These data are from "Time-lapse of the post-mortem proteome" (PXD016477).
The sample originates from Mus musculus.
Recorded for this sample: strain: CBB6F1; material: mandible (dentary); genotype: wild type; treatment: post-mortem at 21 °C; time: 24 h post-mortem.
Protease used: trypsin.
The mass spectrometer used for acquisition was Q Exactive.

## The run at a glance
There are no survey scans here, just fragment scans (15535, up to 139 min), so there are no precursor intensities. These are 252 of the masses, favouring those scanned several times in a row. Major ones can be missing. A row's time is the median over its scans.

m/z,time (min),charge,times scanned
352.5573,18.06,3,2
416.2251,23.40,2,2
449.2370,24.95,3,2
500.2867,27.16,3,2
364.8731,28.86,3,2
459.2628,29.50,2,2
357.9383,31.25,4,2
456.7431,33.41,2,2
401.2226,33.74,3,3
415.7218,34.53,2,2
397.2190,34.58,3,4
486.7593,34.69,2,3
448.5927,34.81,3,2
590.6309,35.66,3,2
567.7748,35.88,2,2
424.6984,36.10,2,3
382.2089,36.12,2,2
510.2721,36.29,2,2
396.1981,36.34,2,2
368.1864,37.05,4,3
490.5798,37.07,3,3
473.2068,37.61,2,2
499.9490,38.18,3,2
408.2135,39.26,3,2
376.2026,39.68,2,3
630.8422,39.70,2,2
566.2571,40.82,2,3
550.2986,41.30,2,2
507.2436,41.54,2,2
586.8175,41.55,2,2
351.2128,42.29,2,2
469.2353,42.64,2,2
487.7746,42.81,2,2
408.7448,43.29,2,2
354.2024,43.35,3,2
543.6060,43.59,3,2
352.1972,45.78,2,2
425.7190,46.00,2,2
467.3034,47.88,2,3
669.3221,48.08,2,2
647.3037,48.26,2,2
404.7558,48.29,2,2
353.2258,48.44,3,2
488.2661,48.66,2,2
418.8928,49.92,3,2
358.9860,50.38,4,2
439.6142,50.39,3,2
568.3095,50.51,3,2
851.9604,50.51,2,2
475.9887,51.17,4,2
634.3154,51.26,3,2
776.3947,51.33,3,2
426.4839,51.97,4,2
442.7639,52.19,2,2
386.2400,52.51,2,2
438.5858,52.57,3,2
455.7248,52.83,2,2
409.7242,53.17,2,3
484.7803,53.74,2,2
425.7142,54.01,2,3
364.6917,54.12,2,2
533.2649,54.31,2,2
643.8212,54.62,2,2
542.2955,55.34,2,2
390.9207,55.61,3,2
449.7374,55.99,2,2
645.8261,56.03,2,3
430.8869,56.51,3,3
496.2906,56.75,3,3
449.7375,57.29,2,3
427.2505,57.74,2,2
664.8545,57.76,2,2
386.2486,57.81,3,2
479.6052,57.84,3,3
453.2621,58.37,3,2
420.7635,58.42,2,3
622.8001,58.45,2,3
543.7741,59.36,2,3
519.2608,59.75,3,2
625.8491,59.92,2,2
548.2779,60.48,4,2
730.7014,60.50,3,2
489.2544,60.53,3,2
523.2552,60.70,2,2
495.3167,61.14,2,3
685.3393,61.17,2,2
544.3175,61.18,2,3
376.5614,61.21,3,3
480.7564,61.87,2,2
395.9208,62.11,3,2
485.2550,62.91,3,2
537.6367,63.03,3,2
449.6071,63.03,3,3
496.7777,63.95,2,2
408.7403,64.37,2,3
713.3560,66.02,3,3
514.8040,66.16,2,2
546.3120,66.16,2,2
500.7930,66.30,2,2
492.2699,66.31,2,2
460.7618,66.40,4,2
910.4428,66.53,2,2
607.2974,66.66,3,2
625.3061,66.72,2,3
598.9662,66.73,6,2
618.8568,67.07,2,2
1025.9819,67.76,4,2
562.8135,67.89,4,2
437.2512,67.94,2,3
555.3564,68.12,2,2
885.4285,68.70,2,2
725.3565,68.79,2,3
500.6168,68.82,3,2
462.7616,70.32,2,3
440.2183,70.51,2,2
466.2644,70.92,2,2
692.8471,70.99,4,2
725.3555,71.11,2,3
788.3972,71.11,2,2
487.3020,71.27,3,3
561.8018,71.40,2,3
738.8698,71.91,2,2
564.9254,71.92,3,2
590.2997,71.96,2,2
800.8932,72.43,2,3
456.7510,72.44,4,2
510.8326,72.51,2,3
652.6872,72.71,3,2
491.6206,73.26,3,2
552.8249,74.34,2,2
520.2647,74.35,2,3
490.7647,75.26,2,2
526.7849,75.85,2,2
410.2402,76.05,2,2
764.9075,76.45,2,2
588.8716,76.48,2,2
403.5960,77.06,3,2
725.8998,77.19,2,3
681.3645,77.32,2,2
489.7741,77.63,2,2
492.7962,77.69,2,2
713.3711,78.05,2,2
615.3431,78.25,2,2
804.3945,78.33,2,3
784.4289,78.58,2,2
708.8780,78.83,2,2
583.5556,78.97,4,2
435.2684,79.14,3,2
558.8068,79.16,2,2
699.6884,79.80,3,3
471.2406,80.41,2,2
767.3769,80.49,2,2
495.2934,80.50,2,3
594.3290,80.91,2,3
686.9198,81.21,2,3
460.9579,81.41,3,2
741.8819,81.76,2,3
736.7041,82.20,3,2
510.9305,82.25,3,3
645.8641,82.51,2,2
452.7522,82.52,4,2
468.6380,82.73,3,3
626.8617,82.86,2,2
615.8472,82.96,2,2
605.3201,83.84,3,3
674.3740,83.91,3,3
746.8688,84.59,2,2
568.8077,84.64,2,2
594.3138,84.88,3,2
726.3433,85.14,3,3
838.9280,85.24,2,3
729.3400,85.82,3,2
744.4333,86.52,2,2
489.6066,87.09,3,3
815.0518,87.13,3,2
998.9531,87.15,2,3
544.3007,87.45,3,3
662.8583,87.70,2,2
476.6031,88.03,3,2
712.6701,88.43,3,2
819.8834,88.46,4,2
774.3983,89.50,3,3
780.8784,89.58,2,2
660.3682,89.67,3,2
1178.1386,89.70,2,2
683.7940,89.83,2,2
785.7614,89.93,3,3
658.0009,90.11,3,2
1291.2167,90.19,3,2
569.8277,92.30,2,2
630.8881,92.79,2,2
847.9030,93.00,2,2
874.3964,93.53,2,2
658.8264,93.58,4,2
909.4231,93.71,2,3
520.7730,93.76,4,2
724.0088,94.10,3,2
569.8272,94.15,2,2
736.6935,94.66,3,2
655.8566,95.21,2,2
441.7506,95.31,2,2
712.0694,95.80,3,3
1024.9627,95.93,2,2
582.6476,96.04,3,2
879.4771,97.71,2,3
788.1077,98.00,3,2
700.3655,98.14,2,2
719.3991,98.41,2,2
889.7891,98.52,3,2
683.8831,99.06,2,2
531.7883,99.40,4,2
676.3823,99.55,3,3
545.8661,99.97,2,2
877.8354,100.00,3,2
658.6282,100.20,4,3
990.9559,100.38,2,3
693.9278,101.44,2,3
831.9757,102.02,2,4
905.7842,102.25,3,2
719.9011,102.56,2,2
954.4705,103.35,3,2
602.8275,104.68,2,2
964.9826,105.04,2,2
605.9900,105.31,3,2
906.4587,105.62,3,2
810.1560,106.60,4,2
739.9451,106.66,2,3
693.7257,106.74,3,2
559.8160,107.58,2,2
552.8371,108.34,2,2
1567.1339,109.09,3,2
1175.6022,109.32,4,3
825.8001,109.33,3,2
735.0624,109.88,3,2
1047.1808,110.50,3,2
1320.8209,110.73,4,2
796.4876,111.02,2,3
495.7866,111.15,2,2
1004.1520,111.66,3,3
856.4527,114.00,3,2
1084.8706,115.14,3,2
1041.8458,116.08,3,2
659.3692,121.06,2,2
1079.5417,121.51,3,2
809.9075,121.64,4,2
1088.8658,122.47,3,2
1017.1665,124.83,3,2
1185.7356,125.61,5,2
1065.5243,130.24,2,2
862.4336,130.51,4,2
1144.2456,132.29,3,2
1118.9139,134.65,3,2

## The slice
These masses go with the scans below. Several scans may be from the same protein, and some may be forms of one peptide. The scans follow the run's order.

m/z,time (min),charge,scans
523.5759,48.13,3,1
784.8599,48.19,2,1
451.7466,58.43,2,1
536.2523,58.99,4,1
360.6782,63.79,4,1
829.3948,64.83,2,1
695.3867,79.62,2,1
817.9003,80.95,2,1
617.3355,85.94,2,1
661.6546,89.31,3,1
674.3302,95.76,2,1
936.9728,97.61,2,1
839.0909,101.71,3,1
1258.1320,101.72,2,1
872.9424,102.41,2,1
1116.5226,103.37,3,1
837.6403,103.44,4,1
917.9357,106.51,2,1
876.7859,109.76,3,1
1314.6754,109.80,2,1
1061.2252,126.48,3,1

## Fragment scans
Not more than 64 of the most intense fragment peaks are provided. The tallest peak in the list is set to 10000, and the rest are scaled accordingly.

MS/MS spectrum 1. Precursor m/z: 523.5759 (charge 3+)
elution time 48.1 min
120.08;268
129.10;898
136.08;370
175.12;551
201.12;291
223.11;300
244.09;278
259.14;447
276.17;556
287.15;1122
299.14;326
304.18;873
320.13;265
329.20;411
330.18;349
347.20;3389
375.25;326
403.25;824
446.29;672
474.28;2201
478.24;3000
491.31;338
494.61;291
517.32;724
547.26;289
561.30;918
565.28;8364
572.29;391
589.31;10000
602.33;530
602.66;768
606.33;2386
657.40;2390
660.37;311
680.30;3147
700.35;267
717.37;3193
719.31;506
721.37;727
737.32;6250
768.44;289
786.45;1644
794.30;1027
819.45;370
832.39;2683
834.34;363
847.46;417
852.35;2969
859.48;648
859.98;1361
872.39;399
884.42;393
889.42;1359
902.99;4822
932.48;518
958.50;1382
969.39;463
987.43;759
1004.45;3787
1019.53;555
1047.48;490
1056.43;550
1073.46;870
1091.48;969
Peak labels:
* 120.08 = immonium F
* 175.12 = y1
* 244.09 = int(DQ)
* 259.14 = y2-NH3
* 276.17 = y2
* 287.15 = b2-NH3
* 304.18 = b2
* 330.18 = y3-NH3
* 347.20 = y3
* 375.25 = a3
* 403.25 = b3
* 446.29 = a4
* 474.28 = b4
* 478.24 = y4
* 547.26 = y5-H2O
* 565.28 = y5
* 572.29 = b5-NH3
* 589.31 = b5
* 680.30 = y6
* 700.35 = b6-NH3
* 717.37 = b6
* 719.31 = y7-H2O
* 737.32 = y7
* 832.39 = b7
* 834.34 = y8-H2O
* 852.35 = y8
* 872.39 = b8-NH3
* 889.42 = b8
* 1004.45 = b9
* 1073.46 = b10-H2O
* 1091.48 = b10
Peptide matches:
  FRVADQDGDSMATR (0.99)
Protein: Reticulocalbin-3 (Rcn3, Q8BH97)

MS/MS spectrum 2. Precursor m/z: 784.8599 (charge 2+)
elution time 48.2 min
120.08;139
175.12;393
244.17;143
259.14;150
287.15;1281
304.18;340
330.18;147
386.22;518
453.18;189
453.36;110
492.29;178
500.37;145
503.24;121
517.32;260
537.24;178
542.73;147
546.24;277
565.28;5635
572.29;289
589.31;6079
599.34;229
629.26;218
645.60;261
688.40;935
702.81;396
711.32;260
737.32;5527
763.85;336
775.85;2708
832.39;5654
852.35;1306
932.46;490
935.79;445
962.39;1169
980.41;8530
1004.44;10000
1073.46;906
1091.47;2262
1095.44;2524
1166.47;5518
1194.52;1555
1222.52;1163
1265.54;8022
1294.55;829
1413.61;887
Same neutral mass as scan 1, at another charge and at about the same time. Shared peaks include that scan's b5, b7, b9, b10, y1, y5, y7 and y8.
Peak labels:
* 120.08 = immonium F
* 175.12 = y1
* 259.14 = y2-NH3
* 287.15 = b2-NH3
* 304.18 = b2
* 330.18 = y3-NH3
* 386.22 = b3-NH3
* 537.24 = b10-H2O^2
* 546.24 = b10^2
* 565.28 = y5
* 572.29 = b5-NH3
* 589.31 = b5
* 702.81 = y13-NH3^2
* 711.32 = y13^2
* 737.32 = y7
* 775.85 = prec-H2O^2
* 832.39 = b7
* 852.35 = y8
* 962.39 = y9-H2O
* 980.41 = y9
* 1004.44 = b9
* 1073.46 = b10-H2O
* 1091.47 = b10
* 1095.44 = y10
* 1166.47 = y11
* 1194.52 = a11
* 1222.52 = b11
* 1265.54 = y12
Peptide matches:
  FRVADQDGDSMATR (0.99)
Protein: Reticulocalbin-3 (Rcn3, Q8BH97)

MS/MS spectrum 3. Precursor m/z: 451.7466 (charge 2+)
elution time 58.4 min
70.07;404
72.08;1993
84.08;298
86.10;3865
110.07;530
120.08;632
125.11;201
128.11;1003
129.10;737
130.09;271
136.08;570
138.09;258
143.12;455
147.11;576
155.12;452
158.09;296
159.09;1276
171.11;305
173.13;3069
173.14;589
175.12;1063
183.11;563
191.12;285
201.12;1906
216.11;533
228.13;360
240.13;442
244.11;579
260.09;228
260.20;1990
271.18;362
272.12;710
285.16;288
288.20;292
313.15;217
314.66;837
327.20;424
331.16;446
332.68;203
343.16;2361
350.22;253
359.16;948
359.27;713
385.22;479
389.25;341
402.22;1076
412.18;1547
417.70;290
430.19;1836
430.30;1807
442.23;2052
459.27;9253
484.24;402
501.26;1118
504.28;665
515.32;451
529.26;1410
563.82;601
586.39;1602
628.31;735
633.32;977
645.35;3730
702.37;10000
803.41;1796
Peak labels:
* 72.08 = immonium V
* 86.10 = immonium L/I
* 158.09 = y1-NH3
* 159.09 = immonium W
* 173.13 = a2
* 175.12 = y1
* 183.11 = b2-H2O
* 201.12 = b2
* 216.11 = int(GW-CO)
* 228.13 = int(NL)
* 240.13 = b3-H2O
* 244.11 = int(GW)
* 271.18 = y2-NH3
* 285.16 = int(GNL)
* 288.20 = y2
* 314.66 = y5-NH3^2
* 385.22 = y3-NH3
* 459.27 = y4
* 645.35 = y5
* 702.37 = y6
Peptide matches:
  VTGWGNLR (0.99)
Protein: Prothrombin (F2, P19221)

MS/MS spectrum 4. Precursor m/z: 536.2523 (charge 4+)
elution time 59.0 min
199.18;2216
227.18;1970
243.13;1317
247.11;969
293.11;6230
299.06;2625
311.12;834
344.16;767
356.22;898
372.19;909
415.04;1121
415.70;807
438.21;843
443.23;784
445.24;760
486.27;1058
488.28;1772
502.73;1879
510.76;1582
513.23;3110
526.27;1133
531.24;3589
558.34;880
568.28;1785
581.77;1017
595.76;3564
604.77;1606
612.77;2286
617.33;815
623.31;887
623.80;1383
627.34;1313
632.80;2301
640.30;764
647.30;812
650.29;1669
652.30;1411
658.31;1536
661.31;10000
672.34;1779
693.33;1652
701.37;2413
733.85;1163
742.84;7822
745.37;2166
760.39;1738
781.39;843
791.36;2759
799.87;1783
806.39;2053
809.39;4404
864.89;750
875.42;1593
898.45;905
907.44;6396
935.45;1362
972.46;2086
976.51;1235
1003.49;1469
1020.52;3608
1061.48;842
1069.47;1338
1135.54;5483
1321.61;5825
Peak labels:
* 243.13 = y2-H2O
* 344.16 = int(GSQA)
* 372.19 = b4
* 443.23 = b5
* 486.27 = int(DLTR)
* 510.76 = y8^2
* 513.23 = y4
* 526.27 = b6-H2O
* 568.28 = y9^2
* 623.80 = y10-H2O^2
* 632.80 = y10^2
* 640.30 = b7-H2O
* 650.29 = y5
* 652.30 = y11-H2O^2
* 658.31 = b7
* 661.31 = y11^2
* 742.84 = y12^2
* 799.87 = y13^2
* 806.39 = y6
* 907.44 = y7
* 1003.49 = y8-NH3
* 1020.52 = y8
* 1135.54 = y9
* 1321.61 = y11
Peptide matches:
  VGSQATNYGEDLTRHHDEL (0.99)
Protein: Reticulocalbin-3 (Rcn3, Q8BH97)

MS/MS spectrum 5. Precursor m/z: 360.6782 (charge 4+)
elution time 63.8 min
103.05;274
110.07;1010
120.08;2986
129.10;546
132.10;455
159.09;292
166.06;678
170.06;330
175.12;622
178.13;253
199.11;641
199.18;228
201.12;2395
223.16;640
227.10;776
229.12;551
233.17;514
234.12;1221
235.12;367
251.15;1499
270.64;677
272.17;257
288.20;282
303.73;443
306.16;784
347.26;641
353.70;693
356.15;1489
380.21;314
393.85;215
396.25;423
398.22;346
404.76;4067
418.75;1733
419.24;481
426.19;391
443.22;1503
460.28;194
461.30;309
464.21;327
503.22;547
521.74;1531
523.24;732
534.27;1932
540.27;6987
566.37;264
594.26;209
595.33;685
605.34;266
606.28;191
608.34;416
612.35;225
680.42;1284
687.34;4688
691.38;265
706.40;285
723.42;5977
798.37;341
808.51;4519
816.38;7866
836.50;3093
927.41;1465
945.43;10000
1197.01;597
Peak labels:
* 110.07 = immonium H
* 120.08 = immonium F
* 175.12 = y1
* 199.11 = int(PE-CO)
* 223.16 = int(LH-CO)
* 227.10 = int(PE)
* 233.17 = a2
* 235.12 = int(HP)
* 251.15 = int(LH)
* 270.64 = y4^2
* 306.16 = y2
* 356.15 = int(PEE)
* 380.21 = b3-H2O
* 393.85 = y9^3
* 398.22 = b3
* 426.19 = y3-NH3
* 443.22 = y3
* 464.21 = y7-H2O^2
* 503.22 = int(PEEF)
* 521.74 = y8^2
* 523.24 = y4-NH3
* 540.27 = y4
* 687.34 = y5
* 798.37 = y6-H2O
* 816.38 = y6
* 927.41 = y7-H2O
* 945.43 = y7
Peptide matches:
  FLHPEEFPHMR (0.99)
Protein: Reticulocalbin-3 (Rcn3, Q8BH97)

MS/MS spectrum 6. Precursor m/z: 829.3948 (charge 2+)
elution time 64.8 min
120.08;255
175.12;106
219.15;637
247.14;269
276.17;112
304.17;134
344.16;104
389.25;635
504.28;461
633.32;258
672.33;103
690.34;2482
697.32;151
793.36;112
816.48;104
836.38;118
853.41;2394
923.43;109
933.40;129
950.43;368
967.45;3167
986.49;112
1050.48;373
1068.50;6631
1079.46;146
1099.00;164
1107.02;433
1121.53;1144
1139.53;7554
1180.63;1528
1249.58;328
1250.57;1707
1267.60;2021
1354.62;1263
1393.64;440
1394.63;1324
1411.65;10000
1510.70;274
Peak labels:
* 120.08 = immonium F
* 175.12 = y1
* 219.15 = a2
* 247.14 = b2
* 276.17 = y2
* 304.17 = b3
* 344.16 = int(GSQA)
* 389.25 = y3
* 504.28 = y4
* 633.32 = y5
* 672.33 = y6-H2O
* 690.34 = y6
* 697.32 = y13-H2O^2
* 836.38 = y7-NH3
* 853.41 = y7
* 967.45 = y8
* 1050.48 = y9-H2O
* 1068.50 = y9
* 1121.53 = y10-H2O
* 1139.53 = y10
* 1249.58 = y11-H2O
* 1250.57 = y11-NH3
* 1267.60 = y11
* 1354.62 = y12
* 1393.64 = y13-H2O
* 1411.65 = y13
* 1510.70 = y14
Peptide matches:
  FVGSQATNYGEDLTR (0.99)
Protein: Reticulocalbin-3 (Rcn3, Q8BH97)

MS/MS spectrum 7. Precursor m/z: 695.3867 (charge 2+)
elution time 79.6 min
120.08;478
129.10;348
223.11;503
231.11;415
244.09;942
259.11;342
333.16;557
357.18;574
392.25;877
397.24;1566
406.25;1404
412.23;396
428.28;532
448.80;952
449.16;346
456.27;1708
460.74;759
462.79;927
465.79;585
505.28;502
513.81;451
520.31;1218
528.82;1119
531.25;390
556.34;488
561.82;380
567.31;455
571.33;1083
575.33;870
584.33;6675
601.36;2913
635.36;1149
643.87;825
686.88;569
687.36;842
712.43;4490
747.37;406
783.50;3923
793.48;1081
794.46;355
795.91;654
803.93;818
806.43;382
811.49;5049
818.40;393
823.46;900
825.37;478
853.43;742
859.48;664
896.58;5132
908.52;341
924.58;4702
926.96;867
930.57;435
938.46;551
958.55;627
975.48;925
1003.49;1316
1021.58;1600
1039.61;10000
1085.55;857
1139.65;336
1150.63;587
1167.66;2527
Peak labels:
* 120.08 = immonium F
* 223.11 = y2
* 244.09 = int(DQ)
* 333.16 = y3-H2O
* 357.18 = int(IDQ)
* 397.24 = b6-H2O^2
* 406.25 = b6^2
* 428.28 = a3
* 449.16 = y4-NH3
* 456.27 = b3
* 462.79 = b7^2
* 520.31 = b8^2
* 556.34 = a4
* 575.33 = b9-H2O^2
* 584.33 = b4
* 686.88 = prec-NH3^2
* 712.43 = b5
* 783.50 = a6
* 793.48 = b6-H2O
* 794.46 = b6-NH3
* 811.49 = b6
* 896.58 = a7
* 924.58 = b7
* 1039.61 = b8
* 1150.63 = b9-NH3
* 1167.66 = b9
Peptide matches:
  RWIQKVIDQFG (0.99)
Protein: Prothrombin (F2, P19221)

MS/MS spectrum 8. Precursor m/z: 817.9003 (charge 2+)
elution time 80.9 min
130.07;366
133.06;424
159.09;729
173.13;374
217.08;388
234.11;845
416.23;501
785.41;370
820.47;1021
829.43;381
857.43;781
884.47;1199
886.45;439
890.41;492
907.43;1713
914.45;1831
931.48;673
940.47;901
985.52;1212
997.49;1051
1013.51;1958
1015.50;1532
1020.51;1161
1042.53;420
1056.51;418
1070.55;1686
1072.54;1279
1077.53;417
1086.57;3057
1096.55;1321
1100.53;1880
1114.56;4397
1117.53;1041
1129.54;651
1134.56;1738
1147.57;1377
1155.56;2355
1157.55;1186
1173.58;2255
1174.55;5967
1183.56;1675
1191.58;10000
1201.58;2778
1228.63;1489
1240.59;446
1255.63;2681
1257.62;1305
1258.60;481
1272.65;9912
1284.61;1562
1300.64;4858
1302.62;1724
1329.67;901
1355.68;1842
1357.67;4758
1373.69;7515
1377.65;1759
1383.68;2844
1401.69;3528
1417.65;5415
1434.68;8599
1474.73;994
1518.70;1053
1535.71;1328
Against scan 3, this peptide measures about 732.31 Da heavier. Shifted by that mass: that scan's y1 to 907.43 (y7 here), y2 to 1020.51 (y8 here), y4 to 1191.58 (y10 here), y5 to 1377.65 (y11 here), y6 to 1434.68 (y12 here).
Peak labels:
* 133.06 = y1
* 159.09 = immonium W
* 173.13 = a2
* 217.08 = y2-NH3
* 234.11 = y2
* 884.47 = b8
* 907.43 = y7
* 985.52 = a9
* 1013.51 = b9
* 1020.51 = y8
* 1086.57 = a10
* 1096.55 = b10-H2O
* 1114.56 = b10
* 1117.53 = y9-NH3
* 1134.56 = y9
* 1174.55 = y10-NH3
* 1191.58 = y10
* 1272.65 = a11
* 1300.64 = b11
* 1373.69 = a12
* 1377.65 = y11
* 1383.68 = b12-H2O
* 1401.69 = b12
* 1417.65 = y12-NH3
* 1434.68 = y12
* 1518.70 = y13-NH3
* 1535.71 = y13
Peptide matches:
  VTGWGNLRETWTTN (0.99)
Protein: Prothrombin (F2, P19221)

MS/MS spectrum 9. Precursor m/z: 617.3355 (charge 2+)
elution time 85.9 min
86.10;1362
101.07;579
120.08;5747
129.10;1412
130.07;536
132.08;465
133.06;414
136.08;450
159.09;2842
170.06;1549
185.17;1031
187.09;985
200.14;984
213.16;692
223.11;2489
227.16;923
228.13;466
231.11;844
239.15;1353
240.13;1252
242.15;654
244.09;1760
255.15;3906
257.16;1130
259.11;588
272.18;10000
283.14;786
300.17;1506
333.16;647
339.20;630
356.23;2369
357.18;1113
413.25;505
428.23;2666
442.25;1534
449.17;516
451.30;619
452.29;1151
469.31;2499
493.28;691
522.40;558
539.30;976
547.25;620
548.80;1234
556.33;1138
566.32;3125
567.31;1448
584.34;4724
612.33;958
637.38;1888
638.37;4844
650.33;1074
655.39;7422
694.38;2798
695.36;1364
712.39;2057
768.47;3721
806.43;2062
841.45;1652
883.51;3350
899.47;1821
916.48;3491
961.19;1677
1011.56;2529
Compared with scan 7, this peptide measures about 156.10 Da lighter. Shared peaks include that scan's y2. Moved by the same mass: scan 7's b3 to 300.17 (b2 here), b4 to 428.23 (b3 here), b5 to 556.33 (b4 here), b6 to 655.39 (b5 here), b7 to 768.47 (b6 here).
Peak labels:
* 86.10 = immonium L/I
* 101.07 = immonium Q
* 120.08 = immonium F
* 159.09 = immonium W
* 185.17 = int(VI-CO)
* 213.16 = int(VI)
* 223.11 = y2
* 242.15 = int(IQ)
* 244.09 = int(DQ)
* 257.16 = int(QK)
* 272.18 = a2
* 300.17 = b2
* 333.16 = y3-H2O
* 356.23 = int(QKV)
* 357.18 = int(IDQ)
* 428.23 = b3
* 442.25 = b7^2
* 449.17 = y4-NH3
* 469.31 = int(IQKV)
* 539.30 = b4-NH3
* 556.33 = b4
* 637.38 = b5-H2O
* 638.37 = b5-NH3
* 655.39 = b5
* 768.47 = b6
* 806.43 = y7
* 883.51 = b7
* 916.48 = y8-H2O
* 1011.56 = b8
Peptide matches:
  WIQKVIDQFG (0.99)
Protein: Prothrombin (F2, P19221)

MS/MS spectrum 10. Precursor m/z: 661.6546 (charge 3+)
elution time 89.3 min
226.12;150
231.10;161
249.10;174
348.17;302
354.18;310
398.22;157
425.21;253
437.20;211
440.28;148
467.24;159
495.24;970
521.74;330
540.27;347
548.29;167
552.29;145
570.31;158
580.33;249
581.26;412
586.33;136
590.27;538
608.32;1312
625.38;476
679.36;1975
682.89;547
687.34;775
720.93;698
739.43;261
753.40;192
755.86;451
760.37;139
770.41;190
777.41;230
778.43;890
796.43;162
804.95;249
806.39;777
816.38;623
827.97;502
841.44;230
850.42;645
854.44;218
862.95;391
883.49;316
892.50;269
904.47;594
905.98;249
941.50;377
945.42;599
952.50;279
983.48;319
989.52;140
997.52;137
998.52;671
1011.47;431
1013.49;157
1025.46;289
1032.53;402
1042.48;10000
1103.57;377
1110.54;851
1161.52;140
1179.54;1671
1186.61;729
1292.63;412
Compared with scan 5, this peptide measures about 543.26 Da heavier. Shared peaks include that scan's y4, y5, y6, y7 and y8^2.
Peak labels:
* 231.10 = a2
* 398.22 = int(FLH)
* 521.74 = y8^2
* 540.27 = y4
* 581.26 = y9-H2O^2
* 590.27 = y9^2
* 687.34 = y5
* 755.86 = y12^2
* 806.39 = y13^2
* 816.38 = y6
* 945.42 = y7
* 1025.46 = y8-NH3
* 1042.48 = y8
* 1161.52 = y9-H2O
* 1179.54 = y9
* 1292.63 = y10
Peptide matches:
  EELTAFLHPEEFPHMR (0.99)
Protein: Reticulocalbin-3 (Rcn3, Q8BH97)

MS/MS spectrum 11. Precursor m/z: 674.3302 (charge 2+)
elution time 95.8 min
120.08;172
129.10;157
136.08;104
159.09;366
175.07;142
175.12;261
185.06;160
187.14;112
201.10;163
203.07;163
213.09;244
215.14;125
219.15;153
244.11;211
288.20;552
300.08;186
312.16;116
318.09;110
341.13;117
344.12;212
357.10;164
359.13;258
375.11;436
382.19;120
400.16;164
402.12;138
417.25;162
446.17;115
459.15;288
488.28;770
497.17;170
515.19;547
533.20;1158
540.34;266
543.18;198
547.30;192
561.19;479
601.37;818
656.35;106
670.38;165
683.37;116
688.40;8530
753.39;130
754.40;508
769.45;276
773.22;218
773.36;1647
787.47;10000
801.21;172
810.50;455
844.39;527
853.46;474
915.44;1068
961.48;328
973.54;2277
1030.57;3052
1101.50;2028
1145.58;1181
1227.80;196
Peak labels:
* 159.09 = immonium W
* 175.07 = a2
* 175.12 = y1
* 185.06 = b2-H2O
* 203.07 = b2
* 244.11 = int(GW)
* 288.20 = y2
* 300.08 = b3-H2O
* 318.09 = b3
* 357.10 = b4-H2O
* 359.13 = int(DGW)
* 375.11 = b4
* 417.25 = y3
* 446.17 = int(SDGW)
* 488.28 = y4
* 533.20 = a5
* 543.18 = b5-H2O
* 561.19 = b5
* 601.37 = y5
* 670.38 = y6-H2O
* 688.40 = y6
* 787.47 = y7
* 973.54 = y8
* 1030.57 = y9
Peptide matches:
  DSDGWVSLAELR (0.99)
Protein: Reticulocalbin-3 (Rcn3, Q8BH97)

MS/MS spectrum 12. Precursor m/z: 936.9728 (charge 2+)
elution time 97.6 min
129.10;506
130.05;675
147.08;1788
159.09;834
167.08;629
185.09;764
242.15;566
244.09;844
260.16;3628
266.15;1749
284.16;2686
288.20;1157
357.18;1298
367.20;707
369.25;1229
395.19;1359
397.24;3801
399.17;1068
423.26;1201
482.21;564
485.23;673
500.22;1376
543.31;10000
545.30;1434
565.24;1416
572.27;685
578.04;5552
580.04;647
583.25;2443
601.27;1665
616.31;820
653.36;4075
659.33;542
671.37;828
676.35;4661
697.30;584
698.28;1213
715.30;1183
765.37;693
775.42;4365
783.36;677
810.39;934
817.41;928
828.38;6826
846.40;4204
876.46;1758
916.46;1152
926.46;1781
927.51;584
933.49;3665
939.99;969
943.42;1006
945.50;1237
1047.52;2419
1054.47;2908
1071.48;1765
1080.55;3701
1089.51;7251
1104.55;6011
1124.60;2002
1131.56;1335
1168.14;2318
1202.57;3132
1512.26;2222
Peak labels:
* 130.05 = y1-NH3
* 147.08 = y1
* 159.09 = immonium W
* 242.15 = y2-H2O
* 260.16 = y2
* 266.15 = int(PSV-H2O)
* 284.16 = int(PSV)
* 357.18 = int(INE)
* 397.24 = int(PSVL)
* 399.17 = b3-H2O
* 500.22 = b4-H2O
* 543.31 = y5
* 601.27 = b5-H2O
* 653.36 = y6-H2O
* 671.37 = y6
* 715.30 = b6-H2O
* 828.38 = b7-H2O
* 846.40 = b7
* 943.42 = b8-NH3
* 1071.48 = b9-H2O
* 1202.57 = b10
Peptide matches:
  ETWTTNINEIQPSVLQ (0.90)
Protein: Prothrombin (F2, P19221)

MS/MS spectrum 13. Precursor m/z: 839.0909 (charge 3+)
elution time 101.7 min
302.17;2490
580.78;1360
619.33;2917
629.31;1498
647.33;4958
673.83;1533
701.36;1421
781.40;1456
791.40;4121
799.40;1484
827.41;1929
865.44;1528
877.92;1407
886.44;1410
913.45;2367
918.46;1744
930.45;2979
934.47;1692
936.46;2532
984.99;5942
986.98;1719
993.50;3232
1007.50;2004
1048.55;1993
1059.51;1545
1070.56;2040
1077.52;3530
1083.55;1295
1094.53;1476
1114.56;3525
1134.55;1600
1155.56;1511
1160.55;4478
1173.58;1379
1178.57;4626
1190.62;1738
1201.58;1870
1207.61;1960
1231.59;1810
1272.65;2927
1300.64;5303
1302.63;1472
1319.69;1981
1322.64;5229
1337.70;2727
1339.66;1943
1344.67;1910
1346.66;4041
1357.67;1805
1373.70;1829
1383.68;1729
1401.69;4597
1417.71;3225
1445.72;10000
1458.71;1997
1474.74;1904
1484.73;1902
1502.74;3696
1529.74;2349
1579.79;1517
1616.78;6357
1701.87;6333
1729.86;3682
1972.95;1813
Compared with scan 8, the neutral mass is about 880.46 Da heavier. The peaks in common include that scan's b10, b11 and b12.
Peak labels:
* 302.17 = y3
* 701.36 = b12^2
* 865.44 = b15^2
* 913.45 = b16-H2O^2
* 986.98 = b17^2
* 1114.56 = b10
* 1272.65 = a11
* 1300.64 = b11
* 1373.70 = a12
* 1383.68 = b12-H2O
* 1401.69 = b12
* 1474.74 = a13
* 1484.73 = b13-H2O
* 1502.74 = b13
* 1616.78 = b14
* 1701.87 = a15
* 1729.86 = b15
* 1972.95 = b17
Peptide matches:
  VTGWGNLRETWTTNINEIQPSV (0.85)
Protein: Prothrombin (F2, P19221)

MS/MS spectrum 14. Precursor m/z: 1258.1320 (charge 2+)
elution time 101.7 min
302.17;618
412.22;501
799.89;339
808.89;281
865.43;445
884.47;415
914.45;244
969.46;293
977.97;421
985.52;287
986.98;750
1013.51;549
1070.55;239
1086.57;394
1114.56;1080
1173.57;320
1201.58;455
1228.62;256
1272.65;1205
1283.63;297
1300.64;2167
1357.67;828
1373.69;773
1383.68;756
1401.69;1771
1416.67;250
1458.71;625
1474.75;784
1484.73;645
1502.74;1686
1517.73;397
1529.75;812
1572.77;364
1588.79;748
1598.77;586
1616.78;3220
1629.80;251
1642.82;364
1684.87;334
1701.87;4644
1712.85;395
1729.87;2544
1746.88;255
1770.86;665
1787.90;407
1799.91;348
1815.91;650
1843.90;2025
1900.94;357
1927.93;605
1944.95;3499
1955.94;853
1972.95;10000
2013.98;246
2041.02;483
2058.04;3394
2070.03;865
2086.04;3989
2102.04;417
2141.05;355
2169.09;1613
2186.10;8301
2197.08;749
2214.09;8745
The same neutral mass as scan 13, in a different charge state and at about the same time. Recurring here: that scan's b12, b13, b14, b15, b15^2, b17, b17^2 and y3.
Peak labels:
* 302.17 = y3
* 412.22 = y4-H2O
* 799.89 = b14-H2O^2
* 808.89 = b14^2
* 865.43 = b15^2
* 884.47 = b8
* 977.97 = b17-H2O^2
* 985.52 = a9
* 986.98 = b17^2
* 1013.51 = b9
* 1086.57 = a10
* 1114.56 = b10
* 1272.65 = a11
* 1300.64 = b11
* 1373.69 = a12
* 1383.68 = b12-H2O
* 1401.69 = b12
* 1474.75 = a13
* 1484.73 = b13-H2O
* 1502.74 = b13
* 1588.79 = a14
* 1598.77 = b14-H2O
* 1616.78 = b14
* 1701.87 = a15
* 1712.85 = b15-NH3
* 1729.87 = b15
* 1770.86 = y15-NH3
* 1787.90 = y15
* 1815.91 = a16
* 1843.90 = b16
* 1944.95 = a17
* 1955.94 = b17-NH3
* 1972.95 = b17
* 2058.04 = a18
* 2086.04 = b18
* 2186.10 = a19
* 2197.08 = b19-NH3
* 2214.09 = b19
Peptide matches:
  VTGWGNLRETWTTNINEIQPSV (0.99)
Protein: Prothrombin (F2, P19221)

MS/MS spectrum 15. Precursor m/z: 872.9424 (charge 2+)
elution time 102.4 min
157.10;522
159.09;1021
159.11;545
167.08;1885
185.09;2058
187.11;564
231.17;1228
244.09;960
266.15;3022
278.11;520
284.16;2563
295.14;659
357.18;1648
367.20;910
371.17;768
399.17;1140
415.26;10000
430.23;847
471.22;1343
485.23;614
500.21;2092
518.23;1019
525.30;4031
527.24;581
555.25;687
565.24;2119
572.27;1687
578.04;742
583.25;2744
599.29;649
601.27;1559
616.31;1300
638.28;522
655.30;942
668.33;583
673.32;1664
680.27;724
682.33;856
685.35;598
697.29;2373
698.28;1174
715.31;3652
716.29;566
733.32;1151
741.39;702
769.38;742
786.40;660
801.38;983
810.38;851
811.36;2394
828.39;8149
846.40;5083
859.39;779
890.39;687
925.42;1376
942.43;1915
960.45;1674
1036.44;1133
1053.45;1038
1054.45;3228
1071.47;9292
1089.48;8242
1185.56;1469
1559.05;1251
Peak labels:
* 157.10 = int(PS-CO)
* 159.09 = immonium W
* 159.11 = int(SV-CO)
* 167.08 = int(PS-H2O)
* 185.09 = int(PS)
* 187.11 = int(SV)
* 231.17 = y2
* 244.09 = int(NE)
* 266.15 = int(PSV-H2O)
* 284.16 = int(PSV)
* 357.18 = int(INE)
* 399.17 = b3-H2O
* 415.26 = y4
* 430.23 = int(TTNI)
* 471.22 = int(NINE)
* 485.23 = int(NEIQ)
* 500.21 = b4-H2O
* 518.23 = b4
* 525.30 = y5-H2O
* 601.27 = b5-H2O
* 715.31 = b6-H2O
* 716.29 = b6-NH3
* 733.32 = b6
* 828.39 = b7-H2O
* 846.40 = b7
* 942.43 = b8-H2O
* 960.45 = b8
* 1071.47 = b9-H2O
* 1089.48 = b9
Peptide matches:
  ETWTTNINEIQPSVL (0.99)
Protein: Prothrombin (F2, P19221)

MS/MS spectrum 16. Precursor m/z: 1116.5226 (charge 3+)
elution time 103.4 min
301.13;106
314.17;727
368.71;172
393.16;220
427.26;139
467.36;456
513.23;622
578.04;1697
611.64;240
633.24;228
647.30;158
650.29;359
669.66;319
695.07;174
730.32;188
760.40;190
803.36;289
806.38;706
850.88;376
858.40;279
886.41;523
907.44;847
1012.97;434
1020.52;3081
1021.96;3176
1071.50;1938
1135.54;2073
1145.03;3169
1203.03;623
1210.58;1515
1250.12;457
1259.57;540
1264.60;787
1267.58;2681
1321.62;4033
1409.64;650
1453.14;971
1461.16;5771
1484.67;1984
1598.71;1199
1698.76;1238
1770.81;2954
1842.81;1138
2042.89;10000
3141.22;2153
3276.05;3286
Compared with scan 4, this peptide measures about 1205.57 Da heavier. The peaks in common include that scan's y4, y5, y6, y7, y8, y9 and y11.
Peak labels:
* 301.13 = int(NW)
* 314.17 = b3
* 393.16 = int(NMF)
* 427.26 = b4
* 513.23 = y4
* 650.29 = y5
* 806.38 = y6
* 907.44 = y7
* 1012.97 = y18-H2O^2
* 1020.52 = y8
* 1021.96 = y18^2
* 1071.50 = y19^2
* 1135.54 = y9
* 1145.03 = y20^2
* 1264.60 = y10
* 1267.58 = y22^2
* 1321.62 = y11
* 1409.64 = b25-NH3^2
* 1461.16 = y25^2
* 1484.67 = y12
* 1598.71 = y13
* 1770.81 = y15
* 2042.89 = y18
Peptide matches:
  AEILSNWNMFVGSQATNYGEDLTRHHDEL (0.99)
Protein: Reticulocalbin-3 (Rcn3, Q8BH97)

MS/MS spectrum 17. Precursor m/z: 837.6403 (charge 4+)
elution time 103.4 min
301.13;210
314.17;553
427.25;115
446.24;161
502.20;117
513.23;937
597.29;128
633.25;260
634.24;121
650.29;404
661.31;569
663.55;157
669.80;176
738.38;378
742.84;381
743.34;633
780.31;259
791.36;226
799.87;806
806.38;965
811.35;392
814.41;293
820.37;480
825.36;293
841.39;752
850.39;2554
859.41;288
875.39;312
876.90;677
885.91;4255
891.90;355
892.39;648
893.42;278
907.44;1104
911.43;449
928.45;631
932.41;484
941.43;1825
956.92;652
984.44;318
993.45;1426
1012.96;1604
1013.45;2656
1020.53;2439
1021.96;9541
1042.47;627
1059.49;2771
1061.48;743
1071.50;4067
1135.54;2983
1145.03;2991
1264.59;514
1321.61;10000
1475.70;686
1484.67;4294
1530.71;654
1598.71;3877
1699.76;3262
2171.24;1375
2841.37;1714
The same neutral mass as scan 16, in a different charge state and at about the same time. The peaks in common include scan 16's y9, y10, y11, y12, y13, y18^2, y19^2 and y20^2.
Peak labels:
* 301.13 = int(NW)
* 314.17 = b3
* 427.25 = b4
* 502.20 = int(SNWN)
* 513.23 = y4
* 650.29 = y5
* 661.31 = y11^2
* 742.84 = y12^2
* 743.34 = y12^2 M+1
* 791.36 = y13-NH3^2
* 799.87 = y13^2
* 806.38 = y6
* 814.41 = b7
* 841.39 = y14-H2O^2
* 850.39 = y14^2
* 876.90 = y15-H2O^2
* 885.91 = y15^2
* 907.44 = y7
* 911.43 = b8-NH3
* 928.45 = b8
* 941.43 = y16-NH3^2
* 984.44 = y17-H2O^2
* 993.45 = y17^2
* 1012.96 = y18-H2O^2
* 1013.45 = y18-NH3^2
* 1020.53 = y8
* 1021.96 = y18^2
* 1042.47 = b9-NH3
* 1059.49 = b9
* 1071.50 = y19^2
* 1135.54 = y9
* 1145.03 = y20^2
* 1264.59 = y10
* 1321.61 = y11
* 1484.67 = y12
* 1598.71 = y13
* 1699.76 = y14
Peptide matches:
  AEILSNWNMFVGSQATNYGEDLTRHHDEL (0.99)
Protein: Reticulocalbin-3 (Rcn3, Q8BH97)

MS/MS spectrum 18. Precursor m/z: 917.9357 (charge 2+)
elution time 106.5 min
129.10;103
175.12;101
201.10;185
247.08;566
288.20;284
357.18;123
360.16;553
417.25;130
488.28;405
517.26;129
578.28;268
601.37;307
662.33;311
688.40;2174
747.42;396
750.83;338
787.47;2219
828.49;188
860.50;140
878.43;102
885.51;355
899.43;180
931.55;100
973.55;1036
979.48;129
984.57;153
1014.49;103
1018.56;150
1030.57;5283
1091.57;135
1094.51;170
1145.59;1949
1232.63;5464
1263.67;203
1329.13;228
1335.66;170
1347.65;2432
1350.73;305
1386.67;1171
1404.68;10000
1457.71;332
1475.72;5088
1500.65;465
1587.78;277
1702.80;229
Against scan 11, this peptide measures about 487.21 Da heavier. Recurring here: scan 11's y2, y3, y4, y5, y6, y7, y8 and y9.
Peak labels:
* 175.12 = y1
* 247.08 = b2
* 288.20 = y2
* 357.18 = int(DLAG)
* 360.16 = b3
* 417.25 = y3
* 488.28 = y4
* 601.37 = y5
* 688.40 = y6
* 787.47 = y7
* 973.55 = y8
* 1030.57 = y9
* 1145.59 = y10
* 1232.63 = y11
* 1347.65 = y12
* 1386.67 = y13-H2O
* 1404.68 = y13
* 1457.71 = y14-H2O
* 1475.72 = y14
Peptide matches:
  MDLAGDSDGWVSLAELR (0.99)
Protein: Reticulocalbin-3 (Rcn3, Q8BH97)

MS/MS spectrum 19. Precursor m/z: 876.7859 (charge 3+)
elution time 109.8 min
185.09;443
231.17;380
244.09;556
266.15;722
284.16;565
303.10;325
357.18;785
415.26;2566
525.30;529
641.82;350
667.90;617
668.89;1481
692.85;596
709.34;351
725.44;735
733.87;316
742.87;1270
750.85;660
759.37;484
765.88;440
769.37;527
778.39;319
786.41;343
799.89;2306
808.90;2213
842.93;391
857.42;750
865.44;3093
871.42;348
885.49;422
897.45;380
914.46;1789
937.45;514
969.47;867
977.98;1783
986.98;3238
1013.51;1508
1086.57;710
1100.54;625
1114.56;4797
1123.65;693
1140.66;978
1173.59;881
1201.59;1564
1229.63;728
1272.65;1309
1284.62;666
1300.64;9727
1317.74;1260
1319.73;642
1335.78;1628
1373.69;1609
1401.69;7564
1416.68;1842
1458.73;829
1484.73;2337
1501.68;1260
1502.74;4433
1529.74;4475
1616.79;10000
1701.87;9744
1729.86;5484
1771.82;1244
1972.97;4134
Relative to scan 13, the neutral mass is about 113.08 Da heavier. Shared peaks include that scan's b11, b12, b13, b14, b15, b15^2, b17 and b17^2. Shifted by that mass: that scan's y3 to 415.26 (y4 here).
Peak labels:
* 185.09 = int(PS)
* 231.17 = y2
* 244.09 = int(NE)
* 266.15 = int(PSV-H2O)
* 284.16 = int(PSV)
* 357.18 = int(INE)
* 415.26 = y4
* 525.30 = y5-H2O
* 641.82 = b11-H2O^2
* 692.85 = b12-NH3^2
* 742.87 = b13-H2O^2
* 799.89 = b14-H2O^2
* 808.90 = b14^2
* 865.44 = b15^2
* 977.98 = b17-H2O^2
* 986.98 = b17^2
* 1013.51 = b9
* 1086.57 = a10
* 1114.56 = b10
* 1272.65 = a11
* 1300.64 = b11
* 1401.69 = b12
* 1484.73 = b13-H2O
* 1502.74 = b13
* 1616.79 = b14
* 1701.87 = a15
* 1729.86 = b15
* 1972.97 = b17
Peptide matches:
  VTGWGNLRETWTTNINEIQPSVL (0.90)
Protein: Prothrombin (F2, P19221)

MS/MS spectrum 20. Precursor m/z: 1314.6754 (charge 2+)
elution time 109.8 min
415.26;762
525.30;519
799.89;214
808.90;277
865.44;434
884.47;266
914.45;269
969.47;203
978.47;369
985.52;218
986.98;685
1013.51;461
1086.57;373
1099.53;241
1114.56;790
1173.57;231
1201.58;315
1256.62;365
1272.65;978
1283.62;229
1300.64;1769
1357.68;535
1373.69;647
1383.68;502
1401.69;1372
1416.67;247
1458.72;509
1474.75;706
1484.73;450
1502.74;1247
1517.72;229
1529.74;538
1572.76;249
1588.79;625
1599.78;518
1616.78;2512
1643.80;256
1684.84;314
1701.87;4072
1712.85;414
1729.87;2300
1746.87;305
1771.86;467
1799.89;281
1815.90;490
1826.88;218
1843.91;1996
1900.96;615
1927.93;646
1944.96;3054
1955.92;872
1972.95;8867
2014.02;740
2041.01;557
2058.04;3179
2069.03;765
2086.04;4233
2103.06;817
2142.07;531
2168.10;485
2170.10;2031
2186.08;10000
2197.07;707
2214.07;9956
Same neutral mass as scan 19, at another charge and at about the same time. Recurring here: scan 19's b13, b14, b14^2, b15, b15^2, b17, b17^2 and y4.
Peak labels:
* 415.26 = y4
* 525.30 = y5-H2O
* 799.89 = b14-H2O^2
* 808.90 = b14^2
* 865.44 = b15^2
* 884.47 = b8
* 978.47 = b17-NH3^2
* 985.52 = a9
* 986.98 = b17^2
* 1013.51 = b9
* 1086.57 = a10
* 1114.56 = b10
* 1256.62 = y22-NH3^2
* 1272.65 = a11
* 1283.62 = b11-NH3
* 1300.64 = b11
* 1373.69 = a12
* 1383.68 = b12-H2O
* 1401.69 = b12
* 1474.75 = a13
* 1484.73 = b13-H2O
* 1502.74 = b13
* 1588.79 = a14
* 1616.78 = b14
* 1701.87 = a15
* 1712.85 = b15-NH3
* 1729.87 = b15
* 1815.90 = a16
* 1826.88 = b16-NH3
* 1843.91 = b16
* 1944.96 = a17
* 1955.92 = b17-NH3
* 1972.95 = b17
* 2058.04 = a18
* 2069.03 = b18-NH3
* 2086.04 = b18
* 2168.10 = y19-NH3
* 2197.07 = b19-NH3
Peptide matches:
  VTGWGNLRETWTTNINEIQPSVL (0.99)
Protein: Prothrombin (F2, P19221)

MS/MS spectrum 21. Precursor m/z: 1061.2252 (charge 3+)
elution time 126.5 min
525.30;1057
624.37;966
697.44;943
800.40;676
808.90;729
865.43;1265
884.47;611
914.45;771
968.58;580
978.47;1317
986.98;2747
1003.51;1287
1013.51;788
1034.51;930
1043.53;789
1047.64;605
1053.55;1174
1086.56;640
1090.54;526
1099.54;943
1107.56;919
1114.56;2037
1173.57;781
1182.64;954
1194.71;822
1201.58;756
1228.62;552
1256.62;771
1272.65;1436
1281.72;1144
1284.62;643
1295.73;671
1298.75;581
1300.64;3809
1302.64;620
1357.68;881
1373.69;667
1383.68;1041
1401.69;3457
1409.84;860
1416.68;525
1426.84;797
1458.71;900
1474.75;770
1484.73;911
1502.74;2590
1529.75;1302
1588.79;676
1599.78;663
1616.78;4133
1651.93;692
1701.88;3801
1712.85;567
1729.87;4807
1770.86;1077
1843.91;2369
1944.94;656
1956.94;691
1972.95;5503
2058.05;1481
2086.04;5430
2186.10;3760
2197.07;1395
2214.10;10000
Against scan 20, the neutral mass is about 553.32 Da heavier. Recurring here: that scan's b14, b14^2, b15, b15^2, b16, b17, b17^2 and b18. Shifted by that mass: that scan's y4 to 968.58 (y9 here).
Peak labels:
* 525.30 = int(PSVLQ)
* 624.37 = int(PSVLQV)
* 808.90 = b14^2
* 865.43 = b15^2
* 884.47 = b8
* 968.58 = y9
* 978.47 = b17-NH3^2
* 986.98 = b17^2
* 1013.51 = b9
* 1034.51 = b18-H2O^2
* 1043.53 = b18^2
* 1086.56 = a10
* 1107.56 = b19^2
* 1114.56 = b10
* 1272.65 = a11
* 1300.64 = b11
* 1373.69 = a12
* 1383.68 = b12-H2O
* 1401.69 = b12
* 1474.75 = a13
* 1484.73 = b13-H2O
* 1502.74 = b13
* 1588.79 = a14
* 1616.78 = b14
* 1701.88 = a15
* 1712.85 = b15-NH3
* 1729.87 = b15
* 1843.91 = b16
* 1972.95 = b17
* 2058.05 = a18
* 2086.04 = b18
* 2186.10 = a19
* 2197.07 = b19-NH3
* 2214.10 = b19
Peptide matches:
  VTGWGNLRETWTTNINEIQPSVLQVVNL (0.90)
Protein: Prothrombin (F2, P19221)

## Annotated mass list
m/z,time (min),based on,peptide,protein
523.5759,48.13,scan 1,FRVADQDGDSMATR,Rcn3
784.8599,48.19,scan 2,FRVADQDGDSMATR,Rcn3
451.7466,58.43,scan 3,VTGWGNLR,F2
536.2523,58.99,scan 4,VGSQATNYGEDLTRHHDEL,Rcn3
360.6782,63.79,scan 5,FLHPEEFPHMR,Rcn3
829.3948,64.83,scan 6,FVGSQATNYGEDLTR,Rcn3
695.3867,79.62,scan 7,RWIQKVIDQFG,F2
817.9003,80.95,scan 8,VTGWGNLRETWTTN,F2
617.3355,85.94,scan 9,WIQKVIDQFG,F2
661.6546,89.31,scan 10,EELTAFLHPEEFPHMR,Rcn3
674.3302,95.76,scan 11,DSDGWVSLAELR,Rcn3
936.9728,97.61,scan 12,ETWTTNINEIQPSVLQ,F2
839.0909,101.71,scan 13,VTGWGNLRETWTTNINEIQPSV,F2
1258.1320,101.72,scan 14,VTGWGNLRETWTTNINEIQPSV,F2
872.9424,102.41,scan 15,ETWTTNINEIQPSVL,F2
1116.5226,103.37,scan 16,AEILSNWNMFVGSQATNYGEDLTRHHDEL,Rcn3
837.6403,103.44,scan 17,AEILSNWNMFVGSQATNYGEDLTRHHDEL,Rcn3
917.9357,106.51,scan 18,MDLAGDSDGWVSLAELR,Rcn3
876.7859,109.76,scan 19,VTGWGNLRETWTTNINEIQPSVL,F2
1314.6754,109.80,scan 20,VTGWGNLRETWTTNINEIQPSVL,F2
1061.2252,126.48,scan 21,VTGWGNLRETWTTNINEIQPSVLQVVNL,F2

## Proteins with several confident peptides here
- Scans 1, 2, 4, 5, 6, 10, 11, 16, 17 and 18: 8 peptides of Reticulocalbin-3 (Rcn3, Q8BH97). These scans cover residues 87-103, 172-201 and 300-328 of its 328 residues.
- Scans 3, 7, 8, 9, 12, 13, 14, 15, 19, 20 and 21: 9 peptides of Prothrombin (F2, P19221). These scans cover residues 498-525 and 608-618 of its 618 residues.